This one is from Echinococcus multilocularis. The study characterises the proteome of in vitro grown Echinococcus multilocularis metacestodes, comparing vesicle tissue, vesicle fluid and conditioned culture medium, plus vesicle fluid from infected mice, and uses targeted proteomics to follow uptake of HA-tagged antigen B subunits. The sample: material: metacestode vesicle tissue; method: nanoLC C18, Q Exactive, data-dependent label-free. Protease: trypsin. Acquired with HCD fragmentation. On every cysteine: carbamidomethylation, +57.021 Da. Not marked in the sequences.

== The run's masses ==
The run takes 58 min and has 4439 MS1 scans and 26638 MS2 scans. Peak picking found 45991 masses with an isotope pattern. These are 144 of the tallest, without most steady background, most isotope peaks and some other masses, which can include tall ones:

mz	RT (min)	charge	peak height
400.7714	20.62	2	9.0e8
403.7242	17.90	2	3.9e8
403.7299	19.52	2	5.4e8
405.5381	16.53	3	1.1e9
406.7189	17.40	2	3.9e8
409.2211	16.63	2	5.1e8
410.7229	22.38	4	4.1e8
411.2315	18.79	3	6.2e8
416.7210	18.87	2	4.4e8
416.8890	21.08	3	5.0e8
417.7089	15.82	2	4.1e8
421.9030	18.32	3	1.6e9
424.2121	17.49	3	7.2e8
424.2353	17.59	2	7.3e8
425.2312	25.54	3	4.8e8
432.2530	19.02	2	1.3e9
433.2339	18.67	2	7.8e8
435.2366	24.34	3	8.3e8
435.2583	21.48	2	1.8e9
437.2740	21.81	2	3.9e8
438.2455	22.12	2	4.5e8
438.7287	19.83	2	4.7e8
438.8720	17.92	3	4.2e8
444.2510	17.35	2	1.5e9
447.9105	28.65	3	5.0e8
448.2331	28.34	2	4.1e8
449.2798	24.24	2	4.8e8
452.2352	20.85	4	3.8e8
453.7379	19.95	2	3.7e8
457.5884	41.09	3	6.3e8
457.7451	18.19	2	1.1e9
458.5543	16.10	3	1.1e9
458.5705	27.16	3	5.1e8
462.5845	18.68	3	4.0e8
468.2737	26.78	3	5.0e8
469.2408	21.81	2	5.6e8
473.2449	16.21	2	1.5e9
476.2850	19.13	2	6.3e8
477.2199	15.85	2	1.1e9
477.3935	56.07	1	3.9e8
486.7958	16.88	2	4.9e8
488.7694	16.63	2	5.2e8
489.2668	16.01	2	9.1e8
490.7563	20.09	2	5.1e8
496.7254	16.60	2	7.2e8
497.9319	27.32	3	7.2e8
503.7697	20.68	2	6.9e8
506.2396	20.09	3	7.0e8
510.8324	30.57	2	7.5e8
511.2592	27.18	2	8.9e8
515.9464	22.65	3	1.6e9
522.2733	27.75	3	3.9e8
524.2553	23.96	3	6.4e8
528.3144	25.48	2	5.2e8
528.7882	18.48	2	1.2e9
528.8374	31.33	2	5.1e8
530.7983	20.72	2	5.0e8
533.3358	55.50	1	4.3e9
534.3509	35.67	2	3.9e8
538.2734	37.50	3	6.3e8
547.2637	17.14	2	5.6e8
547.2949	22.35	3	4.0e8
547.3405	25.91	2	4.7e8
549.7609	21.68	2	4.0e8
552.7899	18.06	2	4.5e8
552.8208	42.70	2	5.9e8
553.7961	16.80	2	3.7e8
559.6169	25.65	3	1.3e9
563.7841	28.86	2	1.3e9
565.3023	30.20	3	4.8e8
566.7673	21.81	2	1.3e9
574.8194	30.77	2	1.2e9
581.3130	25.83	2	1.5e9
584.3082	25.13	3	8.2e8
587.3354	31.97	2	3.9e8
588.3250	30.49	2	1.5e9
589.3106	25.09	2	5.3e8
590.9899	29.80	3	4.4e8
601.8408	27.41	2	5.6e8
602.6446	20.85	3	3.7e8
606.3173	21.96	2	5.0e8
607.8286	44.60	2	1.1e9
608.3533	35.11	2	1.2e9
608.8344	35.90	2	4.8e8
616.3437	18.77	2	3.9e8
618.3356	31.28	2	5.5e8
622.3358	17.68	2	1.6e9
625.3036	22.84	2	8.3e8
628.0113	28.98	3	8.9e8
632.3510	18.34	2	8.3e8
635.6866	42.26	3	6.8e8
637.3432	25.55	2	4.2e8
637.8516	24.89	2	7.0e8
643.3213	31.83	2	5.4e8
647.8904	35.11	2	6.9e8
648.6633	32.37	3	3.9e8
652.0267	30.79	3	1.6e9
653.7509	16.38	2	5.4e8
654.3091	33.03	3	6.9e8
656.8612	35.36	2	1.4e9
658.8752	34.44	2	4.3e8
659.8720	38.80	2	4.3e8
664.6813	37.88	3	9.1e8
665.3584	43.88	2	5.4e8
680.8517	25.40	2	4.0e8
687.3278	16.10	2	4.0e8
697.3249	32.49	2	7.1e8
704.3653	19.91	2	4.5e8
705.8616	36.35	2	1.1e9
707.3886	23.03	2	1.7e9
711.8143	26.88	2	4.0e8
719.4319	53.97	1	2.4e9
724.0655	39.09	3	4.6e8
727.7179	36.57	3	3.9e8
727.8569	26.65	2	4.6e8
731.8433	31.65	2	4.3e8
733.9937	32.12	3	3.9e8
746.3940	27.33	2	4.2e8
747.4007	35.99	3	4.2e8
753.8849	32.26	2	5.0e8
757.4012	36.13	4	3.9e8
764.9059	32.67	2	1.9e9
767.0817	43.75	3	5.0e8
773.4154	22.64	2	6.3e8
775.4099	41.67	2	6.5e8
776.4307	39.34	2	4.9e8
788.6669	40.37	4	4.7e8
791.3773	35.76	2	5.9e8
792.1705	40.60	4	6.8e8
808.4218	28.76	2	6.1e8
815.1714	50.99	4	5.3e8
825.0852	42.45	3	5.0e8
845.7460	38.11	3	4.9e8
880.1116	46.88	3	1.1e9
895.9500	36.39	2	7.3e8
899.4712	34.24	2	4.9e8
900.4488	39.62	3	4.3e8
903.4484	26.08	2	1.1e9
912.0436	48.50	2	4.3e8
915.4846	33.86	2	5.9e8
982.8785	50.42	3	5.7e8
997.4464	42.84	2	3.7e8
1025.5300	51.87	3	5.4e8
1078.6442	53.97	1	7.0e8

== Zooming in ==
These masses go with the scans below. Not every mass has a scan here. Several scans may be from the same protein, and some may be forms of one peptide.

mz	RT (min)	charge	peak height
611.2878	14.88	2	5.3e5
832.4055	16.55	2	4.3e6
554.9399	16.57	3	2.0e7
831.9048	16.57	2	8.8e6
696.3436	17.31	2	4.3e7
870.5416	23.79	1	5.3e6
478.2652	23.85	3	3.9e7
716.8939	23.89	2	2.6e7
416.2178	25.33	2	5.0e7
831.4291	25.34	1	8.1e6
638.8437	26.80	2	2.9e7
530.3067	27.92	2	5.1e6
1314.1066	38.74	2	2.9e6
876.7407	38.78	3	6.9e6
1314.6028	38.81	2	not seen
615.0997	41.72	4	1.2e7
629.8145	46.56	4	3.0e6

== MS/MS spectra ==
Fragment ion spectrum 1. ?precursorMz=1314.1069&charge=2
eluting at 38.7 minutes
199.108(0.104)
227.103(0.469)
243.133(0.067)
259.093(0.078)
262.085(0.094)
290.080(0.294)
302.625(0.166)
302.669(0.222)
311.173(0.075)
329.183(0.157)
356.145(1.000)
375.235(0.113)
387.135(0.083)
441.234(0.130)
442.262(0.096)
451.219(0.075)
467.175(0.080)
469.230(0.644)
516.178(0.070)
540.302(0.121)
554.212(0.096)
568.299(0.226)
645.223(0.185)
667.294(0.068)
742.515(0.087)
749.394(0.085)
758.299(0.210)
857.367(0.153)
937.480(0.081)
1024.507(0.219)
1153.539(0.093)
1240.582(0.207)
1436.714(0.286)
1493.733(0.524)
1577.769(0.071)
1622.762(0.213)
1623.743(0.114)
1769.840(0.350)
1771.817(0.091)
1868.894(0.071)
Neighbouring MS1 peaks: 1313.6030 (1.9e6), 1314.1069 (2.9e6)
Fragment ions: {"356.145": "int EPE", "469.230": "int PEEL", "1493.733": "y(14)", "227.103": "int EP", "1769.840": "y(16)", "290.080": "b(2)", "1436.714": "y(13)", "568.299": "int PEELV", "1024.507": "y(9)", "1622.762": "y(15)", "758.299": "b(6)", "1240.582": "y(11)", "645.223": "b(5)", "857.367": "b(7)", "375.235": "y(3)", "199.108": "int EP-CO", "262.085": "a(2)", "1153.539": "y(10)", "749.394": "y(6)", "387.135": "b(3)", "937.480": "y(8)", "259.093": "int EE", "1868.894": "y(17)", "516.178": "b(4)", "243.133": "int EL"}
What it could be:
  CEPEELVFEGPVSESSTCTLTVR at M+1 [very high, 99%]
Protein: Vesicle associated membrane protein vamp (EmuJ_001122200, A0A068YJK7)

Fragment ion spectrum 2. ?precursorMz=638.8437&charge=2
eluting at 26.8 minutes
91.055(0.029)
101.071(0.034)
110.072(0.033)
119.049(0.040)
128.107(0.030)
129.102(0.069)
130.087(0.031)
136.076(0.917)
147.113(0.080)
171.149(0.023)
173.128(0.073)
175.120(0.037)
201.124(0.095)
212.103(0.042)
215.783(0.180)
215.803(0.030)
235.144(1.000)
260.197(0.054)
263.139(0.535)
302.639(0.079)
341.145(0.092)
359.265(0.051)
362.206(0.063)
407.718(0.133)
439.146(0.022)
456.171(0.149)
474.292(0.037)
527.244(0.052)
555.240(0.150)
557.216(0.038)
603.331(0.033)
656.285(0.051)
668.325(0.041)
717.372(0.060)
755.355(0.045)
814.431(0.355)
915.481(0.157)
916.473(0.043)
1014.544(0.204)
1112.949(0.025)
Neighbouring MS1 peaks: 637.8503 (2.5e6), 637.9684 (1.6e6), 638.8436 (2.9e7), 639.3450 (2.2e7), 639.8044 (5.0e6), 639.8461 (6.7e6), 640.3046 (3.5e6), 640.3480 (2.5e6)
Fragment ions: {"235.144": "a(2)", "136.076": "imm(Y)", "263.139": "b(2)", "814.431": "y(7)", "1014.544": "y(9)", "915.481": "y(8)", "555.240": "int PNEDV", "456.171": "int PNED", "407.718": "y(7)++", "201.124": "int VT", "341.145": "int PNE", "147.113": "y(1)", "173.128": "int VT-CO", "129.102": "y(1)-H2O", "362.206": "b(3)", "717.372": "y(6)", "260.197": "y(2)", "359.265": "y(3)", "212.103": "int PN", "668.325": "int PNEDVI", "474.292": "y(4)", "603.331": "y(5)", "130.087": "y(1)-NH3"}
What it could be:
  YVVTPNEDVIK [very high, 99%]
Protein: Vesicle associated membrane protein vamp (EmuJ_001122200, A0A068YJK7)

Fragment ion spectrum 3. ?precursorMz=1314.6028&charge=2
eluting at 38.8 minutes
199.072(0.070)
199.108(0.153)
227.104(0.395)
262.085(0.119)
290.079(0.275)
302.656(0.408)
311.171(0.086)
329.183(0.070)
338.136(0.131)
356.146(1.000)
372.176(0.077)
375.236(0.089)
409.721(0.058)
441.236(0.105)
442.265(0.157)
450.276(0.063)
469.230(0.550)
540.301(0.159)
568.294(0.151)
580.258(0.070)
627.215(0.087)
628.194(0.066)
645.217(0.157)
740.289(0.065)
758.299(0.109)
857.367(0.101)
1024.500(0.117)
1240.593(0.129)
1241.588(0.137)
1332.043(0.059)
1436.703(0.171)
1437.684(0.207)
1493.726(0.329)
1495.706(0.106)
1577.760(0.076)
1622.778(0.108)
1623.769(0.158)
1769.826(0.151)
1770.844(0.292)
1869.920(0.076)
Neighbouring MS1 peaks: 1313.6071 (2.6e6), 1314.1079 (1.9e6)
Fragment ions: {"356.146": "int EPE", "469.230": "int PEEL", "1493.726": "y(14)", "1770.844": "y(16) 13C", "290.079": "b(2)", "1436.703": "y(13)", "1623.769": "y(15) 13C", "645.217": "b(5)", "1769.826": "y(16)", "568.294": "int PEELV", "1241.588": "y(11) 13C", "338.136": "int EPE-H2O", "1240.593": "y(11)", "262.085": "a(2)", "1024.500": "y(9)", "758.299": "b(6)", "1622.778": "y(15)", "857.367": "b(7)", "375.236": "y(3)", "627.215": "b(5)-H2O", "372.176": "int EEL", "740.289": "b(6)-H2O"}
What it could be:
  CEPEELVFEGPVSESSTCTLTVR at M+2 [high, 90%]
Protein: Vesicle associated membrane protein vamp (EmuJ_001122200, A0A068YJK7)

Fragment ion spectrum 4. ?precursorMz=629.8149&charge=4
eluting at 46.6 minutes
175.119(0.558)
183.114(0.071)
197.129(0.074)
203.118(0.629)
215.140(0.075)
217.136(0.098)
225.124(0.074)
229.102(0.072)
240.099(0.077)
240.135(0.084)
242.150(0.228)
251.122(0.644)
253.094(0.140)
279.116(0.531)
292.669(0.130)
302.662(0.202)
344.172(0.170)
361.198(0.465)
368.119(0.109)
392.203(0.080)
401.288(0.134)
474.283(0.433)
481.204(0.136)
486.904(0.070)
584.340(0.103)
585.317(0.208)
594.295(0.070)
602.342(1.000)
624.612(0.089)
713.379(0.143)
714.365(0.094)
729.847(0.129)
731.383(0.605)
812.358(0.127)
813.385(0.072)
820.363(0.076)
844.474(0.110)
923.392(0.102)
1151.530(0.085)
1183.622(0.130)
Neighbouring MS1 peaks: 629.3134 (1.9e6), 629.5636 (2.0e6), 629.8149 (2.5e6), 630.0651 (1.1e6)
Fragment ions: {"602.342": "y(4)", "251.122": "a(2)", "731.383": "y(5)", "175.119": "y(1)", "279.116": "b(2)", "361.198": "y(2)", "474.283": "y(3)", "242.150": "int IQ", "585.317": "y(4)-NH3", "344.172": "y(2)-NH3", "713.379": "y(5)-H2O", "253.094": "int DH", "481.204": "int LDHD", "1183.622": "y(10)", "844.474": "y(6)", "368.119": "int DHD", "714.365": "y(5)-NH3", "392.203": "b(3)"}
What it could be:
  FMIQSMILDHDPAGNLEQIWR at M+2 [high, 90%]
Protein: Vesicle associated membrane protein vamp (EmuJ_001122200, A0A068YJK7)

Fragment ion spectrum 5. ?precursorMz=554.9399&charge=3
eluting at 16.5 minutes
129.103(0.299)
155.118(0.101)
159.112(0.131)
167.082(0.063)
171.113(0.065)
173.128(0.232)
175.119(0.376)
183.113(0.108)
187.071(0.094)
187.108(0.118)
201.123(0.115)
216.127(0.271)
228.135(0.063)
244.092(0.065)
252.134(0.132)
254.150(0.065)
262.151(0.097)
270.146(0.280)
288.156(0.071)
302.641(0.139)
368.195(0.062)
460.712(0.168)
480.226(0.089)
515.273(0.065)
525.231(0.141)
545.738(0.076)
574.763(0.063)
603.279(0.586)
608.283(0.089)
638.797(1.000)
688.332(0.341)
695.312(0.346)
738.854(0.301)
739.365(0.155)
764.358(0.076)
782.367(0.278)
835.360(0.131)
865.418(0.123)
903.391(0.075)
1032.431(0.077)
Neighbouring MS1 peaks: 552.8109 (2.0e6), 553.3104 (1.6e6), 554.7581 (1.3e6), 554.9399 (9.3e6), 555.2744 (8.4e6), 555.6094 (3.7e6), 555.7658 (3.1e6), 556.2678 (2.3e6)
Fragment ions: {"638.797": "y(12)++", "603.279": "y(11)++", "175.119": "y(1)", "688.332": "y(13)++", "738.854": "y(14)++", "270.146": "b(3)-H2O", "782.367": "y(15)++", "173.128": "int TV-CO", "460.712": "y(8)++", "525.231": "y(9)++", "159.112": "a(2)", "187.108": "b(2)", "201.123": "int TV", "183.113": "int TV-H2O", "187.071": "int GE", "1032.431": "y(9)-NH3", "903.391": "y(8)-NH3", "288.156": "b(3)", "171.113": "int VA", "228.135": "int VAG", "574.763": "y(10)++"}
What it could be:
  VSTVAGVESNGESRDR [very high, 99%]
Protein: Vesicle associated membrane protein vamp (EmuJ_001122200, A0A068YJK7)

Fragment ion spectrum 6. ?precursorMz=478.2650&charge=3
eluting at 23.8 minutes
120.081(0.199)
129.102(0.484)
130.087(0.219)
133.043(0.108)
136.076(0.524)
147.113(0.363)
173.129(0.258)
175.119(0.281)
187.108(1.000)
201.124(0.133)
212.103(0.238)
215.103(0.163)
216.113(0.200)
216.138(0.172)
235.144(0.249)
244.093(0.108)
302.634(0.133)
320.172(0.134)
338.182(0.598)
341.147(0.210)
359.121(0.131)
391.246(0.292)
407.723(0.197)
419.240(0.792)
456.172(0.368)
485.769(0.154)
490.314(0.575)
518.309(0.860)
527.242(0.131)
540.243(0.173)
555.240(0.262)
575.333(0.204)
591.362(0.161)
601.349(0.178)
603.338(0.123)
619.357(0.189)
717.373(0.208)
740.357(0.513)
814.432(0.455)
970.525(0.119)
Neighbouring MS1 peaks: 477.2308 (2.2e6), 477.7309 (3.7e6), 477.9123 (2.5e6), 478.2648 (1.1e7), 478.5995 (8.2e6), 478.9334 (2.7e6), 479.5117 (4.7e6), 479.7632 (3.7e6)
Compared with scan 2, this peptide measures about 156.10 Da heavier. The peaks in common include that scan's y(1), y(5), y(6), y(7) and y(7)++. Moved by the same mass: scan 2's b(2) to 419.240 (b(3) here), b(3) to 518.309 (b(4) here).
Fragment ions: {"518.309": "b(4)", "419.240": "b(3)", "490.314": "a(4)", "136.076": "imm(Y)", "129.102": "y(1)-H2O", "814.432": "y(7)", "456.172": "int PNED", "147.113": "y(1)", "391.246": "a(3)", "555.240": "int PNEDV", "130.087": "y(1)-NH3", "341.147": "int PNE", "717.373": "y(6)", "407.723": "y(7)++", "619.357": "b(5)", "601.349": "b(5)-H2O", "591.362": "a(5)", "320.172": "b(2)", "359.121": "int NED", "603.338": "y(5)"}
What it could be:
  RYVVTPNEDVIK [very high, 99%]
Protein: Vesicle associated membrane protein vamp (EmuJ_001122200, A0A068YJK7)

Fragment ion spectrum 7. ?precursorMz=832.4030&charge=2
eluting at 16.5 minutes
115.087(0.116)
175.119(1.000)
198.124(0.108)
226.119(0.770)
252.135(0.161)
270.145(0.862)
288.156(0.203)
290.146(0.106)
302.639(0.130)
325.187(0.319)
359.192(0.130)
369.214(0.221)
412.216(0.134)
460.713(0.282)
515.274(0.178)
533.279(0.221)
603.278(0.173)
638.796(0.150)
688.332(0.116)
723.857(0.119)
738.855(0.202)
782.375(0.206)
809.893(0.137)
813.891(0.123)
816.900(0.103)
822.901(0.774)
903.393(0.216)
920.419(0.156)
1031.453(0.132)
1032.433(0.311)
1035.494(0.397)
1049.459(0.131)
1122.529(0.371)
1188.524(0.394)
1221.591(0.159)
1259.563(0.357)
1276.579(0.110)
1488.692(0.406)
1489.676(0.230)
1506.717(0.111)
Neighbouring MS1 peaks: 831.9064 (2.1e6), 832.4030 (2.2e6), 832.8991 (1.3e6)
Fragment ions: {"175.119": "y(1)", "270.145": "b(3)-H2O", "822.901": "precursor-H2O++", "1488.692": "b(15)", "1188.524": "y(11)-NH3", "1259.563": "y(12)-NH3", "1032.433": "y(9)-NH3", "460.713": "y(8)++", "369.214": "b(4)-H2O", "533.279": "y(4)", "903.393": "y(8)-NH3", "782.375": "y(15)++", "288.156": "b(3)", "738.855": "y(14)++", "603.278": "y(11)++", "920.419": "y(8)", "638.796": "y(12)++", "1031.453": "y(9)-H2O", "1049.459": "y(9)", "359.192": "int STVA", "688.332": "y(13)++", "1276.579": "y(12)", "290.146": "y(2)"}
What it could be:
  VSTVAGVESNGESRDR at M+1 [high, 90%]
Protein: Vesicle associated membrane protein vamp (EmuJ_001122200, A0A068YJK7)

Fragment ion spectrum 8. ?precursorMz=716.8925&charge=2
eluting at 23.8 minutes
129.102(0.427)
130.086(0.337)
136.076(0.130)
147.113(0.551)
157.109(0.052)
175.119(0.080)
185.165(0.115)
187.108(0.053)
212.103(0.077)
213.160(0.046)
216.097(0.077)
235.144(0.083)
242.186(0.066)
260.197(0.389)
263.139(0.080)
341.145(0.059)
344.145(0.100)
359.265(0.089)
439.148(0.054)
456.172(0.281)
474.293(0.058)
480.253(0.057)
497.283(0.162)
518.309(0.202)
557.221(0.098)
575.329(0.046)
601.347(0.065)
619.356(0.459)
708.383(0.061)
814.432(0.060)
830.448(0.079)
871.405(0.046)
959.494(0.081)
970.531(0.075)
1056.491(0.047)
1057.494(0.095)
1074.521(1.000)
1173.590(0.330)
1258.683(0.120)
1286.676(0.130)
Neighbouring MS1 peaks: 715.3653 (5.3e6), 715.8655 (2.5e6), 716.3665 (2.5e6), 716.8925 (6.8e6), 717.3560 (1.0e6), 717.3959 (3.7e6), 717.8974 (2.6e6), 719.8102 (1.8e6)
The same neutral mass as scan 6, in a different charge state and at about the same time. Recurring here: that scan's b(4), b(5), y(1) and y(7).
Fragment ions: {"1074.521": "b(9)", "147.113": "y(1)", "619.356": "b(5)", "129.102": "y(1)-H2O", "260.197": "y(2)", "130.086": "y(1)-NH3", "1173.590": "b(10)", "456.172": "int PNED", "518.309": "b(4)", "1286.676": "b(11)", "136.076": "imm(Y)", "1258.683": "a(11)", "185.165": "int VI-CO", "344.145": "int EDV", "1057.494": "b(9)-NH3", "359.265": "y(3)", "235.144": "int YV-CO", "959.494": "b(8)", "263.139": "int YV", "830.448": "b(7)", "212.103": "int PN", "242.186": "y(2)-H2O", "601.347": "b(5)-H2O", "708.383": "precursor-NH3++", "814.432": "y(7)", "341.145": "int PNE", "474.293": "y(4)", "480.253": "b(8)++", "213.160": "int VI"}
What it could be:
  RYVVTPNEDVIK [very high, 99%]
Protein: Vesicle associated membrane protein vamp (EmuJ_001122200, A0A068YJK7)

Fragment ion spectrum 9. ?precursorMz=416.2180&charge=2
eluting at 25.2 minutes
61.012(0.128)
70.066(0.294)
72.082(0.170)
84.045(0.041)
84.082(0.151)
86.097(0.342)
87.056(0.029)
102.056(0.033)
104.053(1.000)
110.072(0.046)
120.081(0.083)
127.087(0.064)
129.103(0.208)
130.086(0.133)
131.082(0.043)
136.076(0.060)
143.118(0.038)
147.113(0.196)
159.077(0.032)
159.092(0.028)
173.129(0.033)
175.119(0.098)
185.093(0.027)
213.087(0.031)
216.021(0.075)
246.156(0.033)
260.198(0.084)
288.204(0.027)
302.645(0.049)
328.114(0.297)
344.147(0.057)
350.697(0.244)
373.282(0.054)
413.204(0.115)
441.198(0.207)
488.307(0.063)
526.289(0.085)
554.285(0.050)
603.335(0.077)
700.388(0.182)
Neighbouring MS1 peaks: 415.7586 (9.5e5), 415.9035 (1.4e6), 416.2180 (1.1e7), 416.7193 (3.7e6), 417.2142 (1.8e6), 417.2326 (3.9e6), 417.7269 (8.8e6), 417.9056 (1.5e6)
Fragment ions: {"104.053": "imm(M)", "86.097": "imm(L/I)", "328.114": "int PDD", "70.066": "imm(P)", "350.697": "y(6)++", "129.103": "y(1)-H2O", "441.198": "int PDDL", "147.113": "y(1)", "700.388": "y(6)", "84.082": "imm(K-NH3)", "130.086": "y(1)-NH3", "260.198": "y(2)", "603.335": "y(5)", "488.307": "y(4)", "344.147": "int DDL", "373.282": "y(3)", "554.285": "int PDDLL", "213.087": "int PD", "185.093": "int PD-CO"}
What it could be:
  MPDDLLK [very high, 99%]
Protein: Vesicle associated membrane protein vamp (EmuJ_001122200, A0A068YJK7)

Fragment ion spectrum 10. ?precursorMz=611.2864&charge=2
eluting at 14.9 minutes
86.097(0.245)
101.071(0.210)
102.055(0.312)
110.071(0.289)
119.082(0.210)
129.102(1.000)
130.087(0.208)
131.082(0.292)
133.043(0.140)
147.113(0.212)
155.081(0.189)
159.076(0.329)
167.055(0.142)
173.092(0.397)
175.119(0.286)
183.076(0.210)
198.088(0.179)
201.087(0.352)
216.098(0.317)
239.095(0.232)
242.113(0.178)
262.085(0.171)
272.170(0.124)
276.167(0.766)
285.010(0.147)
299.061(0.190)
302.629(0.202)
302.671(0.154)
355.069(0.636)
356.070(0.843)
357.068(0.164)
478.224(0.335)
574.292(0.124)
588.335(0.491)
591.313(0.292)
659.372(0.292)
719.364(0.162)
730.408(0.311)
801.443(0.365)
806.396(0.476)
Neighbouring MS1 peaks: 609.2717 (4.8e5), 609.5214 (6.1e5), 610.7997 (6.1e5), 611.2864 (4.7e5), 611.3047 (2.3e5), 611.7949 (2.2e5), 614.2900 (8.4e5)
Fragment ions: {"276.167": "y(2)", "806.396": "y(7)", "173.092": "a(2)", "201.087": "b(2)", "478.224": "y(4)", "102.055": "a(1)", "591.313": "y(5)", "175.119": "y(1)", "86.097": "imm(L/I)", "101.071": "imm(Q)", "183.076": "b(2)-H2O", "719.364": "y(6)", "574.292": "y(5)-NH3"}
What it could be:
  EASQSQISDTR [very high, 99%]
Protein: Vesicle associated membrane protein vamp (EmuJ_001122200, A0A068YJK7)
Another precursor seems to contribute: SATCAAAPTAATK [z=2] - y(1) 147.113, b(2) 159.076, y(6) 588.335, y(7) 659.372, y(8) 730.408, y(9) 801.443

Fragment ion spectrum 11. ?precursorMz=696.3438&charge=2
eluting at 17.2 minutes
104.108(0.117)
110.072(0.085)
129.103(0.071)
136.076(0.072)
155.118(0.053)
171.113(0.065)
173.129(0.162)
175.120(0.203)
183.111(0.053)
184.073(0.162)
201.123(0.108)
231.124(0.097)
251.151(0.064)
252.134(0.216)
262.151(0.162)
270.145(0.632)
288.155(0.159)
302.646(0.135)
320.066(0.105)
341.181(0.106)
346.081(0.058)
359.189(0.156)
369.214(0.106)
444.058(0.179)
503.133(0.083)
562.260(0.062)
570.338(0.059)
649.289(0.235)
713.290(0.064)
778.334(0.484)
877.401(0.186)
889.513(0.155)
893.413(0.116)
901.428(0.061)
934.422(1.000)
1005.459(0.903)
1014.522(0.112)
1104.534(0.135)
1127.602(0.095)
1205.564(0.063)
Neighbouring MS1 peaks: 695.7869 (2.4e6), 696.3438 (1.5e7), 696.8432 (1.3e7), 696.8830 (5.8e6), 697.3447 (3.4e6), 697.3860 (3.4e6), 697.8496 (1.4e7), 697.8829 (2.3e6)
Fragment ions: {"934.422": "y(9)", "1005.459": "y(10)", "270.145": "b(3)-H2O", "778.334": "y(7)", "649.289": "y(6)", "175.120": "y(1)", "877.401": "y(8)", "173.129": "int TV-CO", "262.151": "y(2)", "288.155": "b(3)", "359.189": "int STVA", "1104.534": "y(11)", "201.123": "int TV", "369.214": "b(4)-H2O", "171.113": "int VA", "1205.564": "y(12)", "562.260": "y(5)", "183.111": "int TV-H2O"}
What it could be:
  VSTVAGVESNGESR [very high, 99%]
Protein: Vesicle associated membrane protein vamp (EmuJ_001122200, A0A068YJK7)

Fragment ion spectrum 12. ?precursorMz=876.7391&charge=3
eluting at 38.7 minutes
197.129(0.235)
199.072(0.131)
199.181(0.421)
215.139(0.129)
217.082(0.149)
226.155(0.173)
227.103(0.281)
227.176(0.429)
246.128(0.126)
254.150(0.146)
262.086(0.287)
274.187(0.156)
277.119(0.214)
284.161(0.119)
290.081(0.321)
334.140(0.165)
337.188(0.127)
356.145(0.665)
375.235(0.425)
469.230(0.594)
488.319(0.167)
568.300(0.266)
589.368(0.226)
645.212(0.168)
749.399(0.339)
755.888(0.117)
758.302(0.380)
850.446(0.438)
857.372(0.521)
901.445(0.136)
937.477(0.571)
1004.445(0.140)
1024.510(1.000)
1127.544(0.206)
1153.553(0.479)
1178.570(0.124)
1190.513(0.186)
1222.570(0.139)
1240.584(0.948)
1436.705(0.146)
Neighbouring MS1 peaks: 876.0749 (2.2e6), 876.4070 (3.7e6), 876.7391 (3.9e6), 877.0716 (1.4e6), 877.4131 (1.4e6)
Fragment ions: {"1024.510": "y(9)", "1240.584": "y(11)", "356.145": "int EPE", "469.230": "int PEEL", "937.477": "y(8)", "857.372": "b(7)", "1153.553": "y(10)", "850.446": "y(7)", "375.235": "y(3)", "758.302": "b(6)", "749.399": "y(6)", "290.081": "b(2)", "262.086": "a(2)", "227.103": "int EP", "568.300": "int PEELV", "197.129": "int PV", "589.368": "y(5)", "277.119": "int FE", "1190.513": "b(10)", "488.319": "y(4)", "334.140": "int FEG", "274.187": "y(2)", "217.082": "int SE", "1436.705": "y(13)", "254.150": "int GPV", "1004.445": "b(8)", "1222.570": "y(11)-H2O", "199.072": "int SE-H2O", "215.139": "int TL", "284.161": "int PVS"}
What it could be:
  CEPEELVFEGPVSESSTCTLTVR at M+2 [very high, 99%]
Protein: Vesicle associated membrane protein vamp (EmuJ_001122200, A0A068YJK7)

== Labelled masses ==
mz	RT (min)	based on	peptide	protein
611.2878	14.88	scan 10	EASQSQISDTR	Vesicle associated membrane protein vamp (A0A068YJK7)
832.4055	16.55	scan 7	VSTVAGVESNGESRDR at M+1	Vesicle associated membrane protein vamp (A0A068YJK7)
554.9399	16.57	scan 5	VSTVAGVESNGESRDR	Vesicle associated membrane protein vamp (A0A068YJK7)
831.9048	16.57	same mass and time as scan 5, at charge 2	VSTVAGVESNGESRDR	Vesicle associated membrane protein vamp (A0A068YJK7)
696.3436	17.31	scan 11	VSTVAGVESNGESR	Vesicle associated membrane protein vamp (A0A068YJK7)
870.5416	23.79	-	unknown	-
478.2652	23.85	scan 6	RYVVTPNEDVIK	Vesicle associated membrane protein vamp (A0A068YJK7)
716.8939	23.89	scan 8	RYVVTPNEDVIK	Vesicle associated membrane protein vamp (A0A068YJK7)
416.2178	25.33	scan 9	MPDDLLK	Vesicle associated membrane protein vamp (A0A068YJK7)
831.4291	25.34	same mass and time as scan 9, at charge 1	MPDDLLK	Vesicle associated membrane protein vamp (A0A068YJK7)
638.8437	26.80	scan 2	YVVTPNEDVIK	Vesicle associated membrane protein vamp (A0A068YJK7)
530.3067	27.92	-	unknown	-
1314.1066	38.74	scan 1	CEPEELVFEGPVSESSTCTLTVR at M+1	Vesicle associated membrane protein vamp (A0A068YJK7)
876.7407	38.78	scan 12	CEPEELVFEGPVSESSTCTLTVR at M+2	Vesicle associated membrane protein vamp (A0A068YJK7)
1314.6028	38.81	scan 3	CEPEELVFEGPVSESSTCTLTVR at M+2	Vesicle associated membrane protein vamp (A0A068YJK7)
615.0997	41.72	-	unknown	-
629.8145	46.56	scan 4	FMIQSMILDHDPAGNLEQIWR at M+2	Vesicle associated membrane protein vamp (A0A068YJK7)

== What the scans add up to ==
- Scans 1, 2, 3, 4, 5, 6, 7, 8, 9, 10, 11 and 12: 8 peptides of Vesicle associated membrane protein vamp (EmuJ_001122200, A0A068YJK7). These scans cover residues 89-120, 127-156, 174-185 and 194-209 of its 335 residues.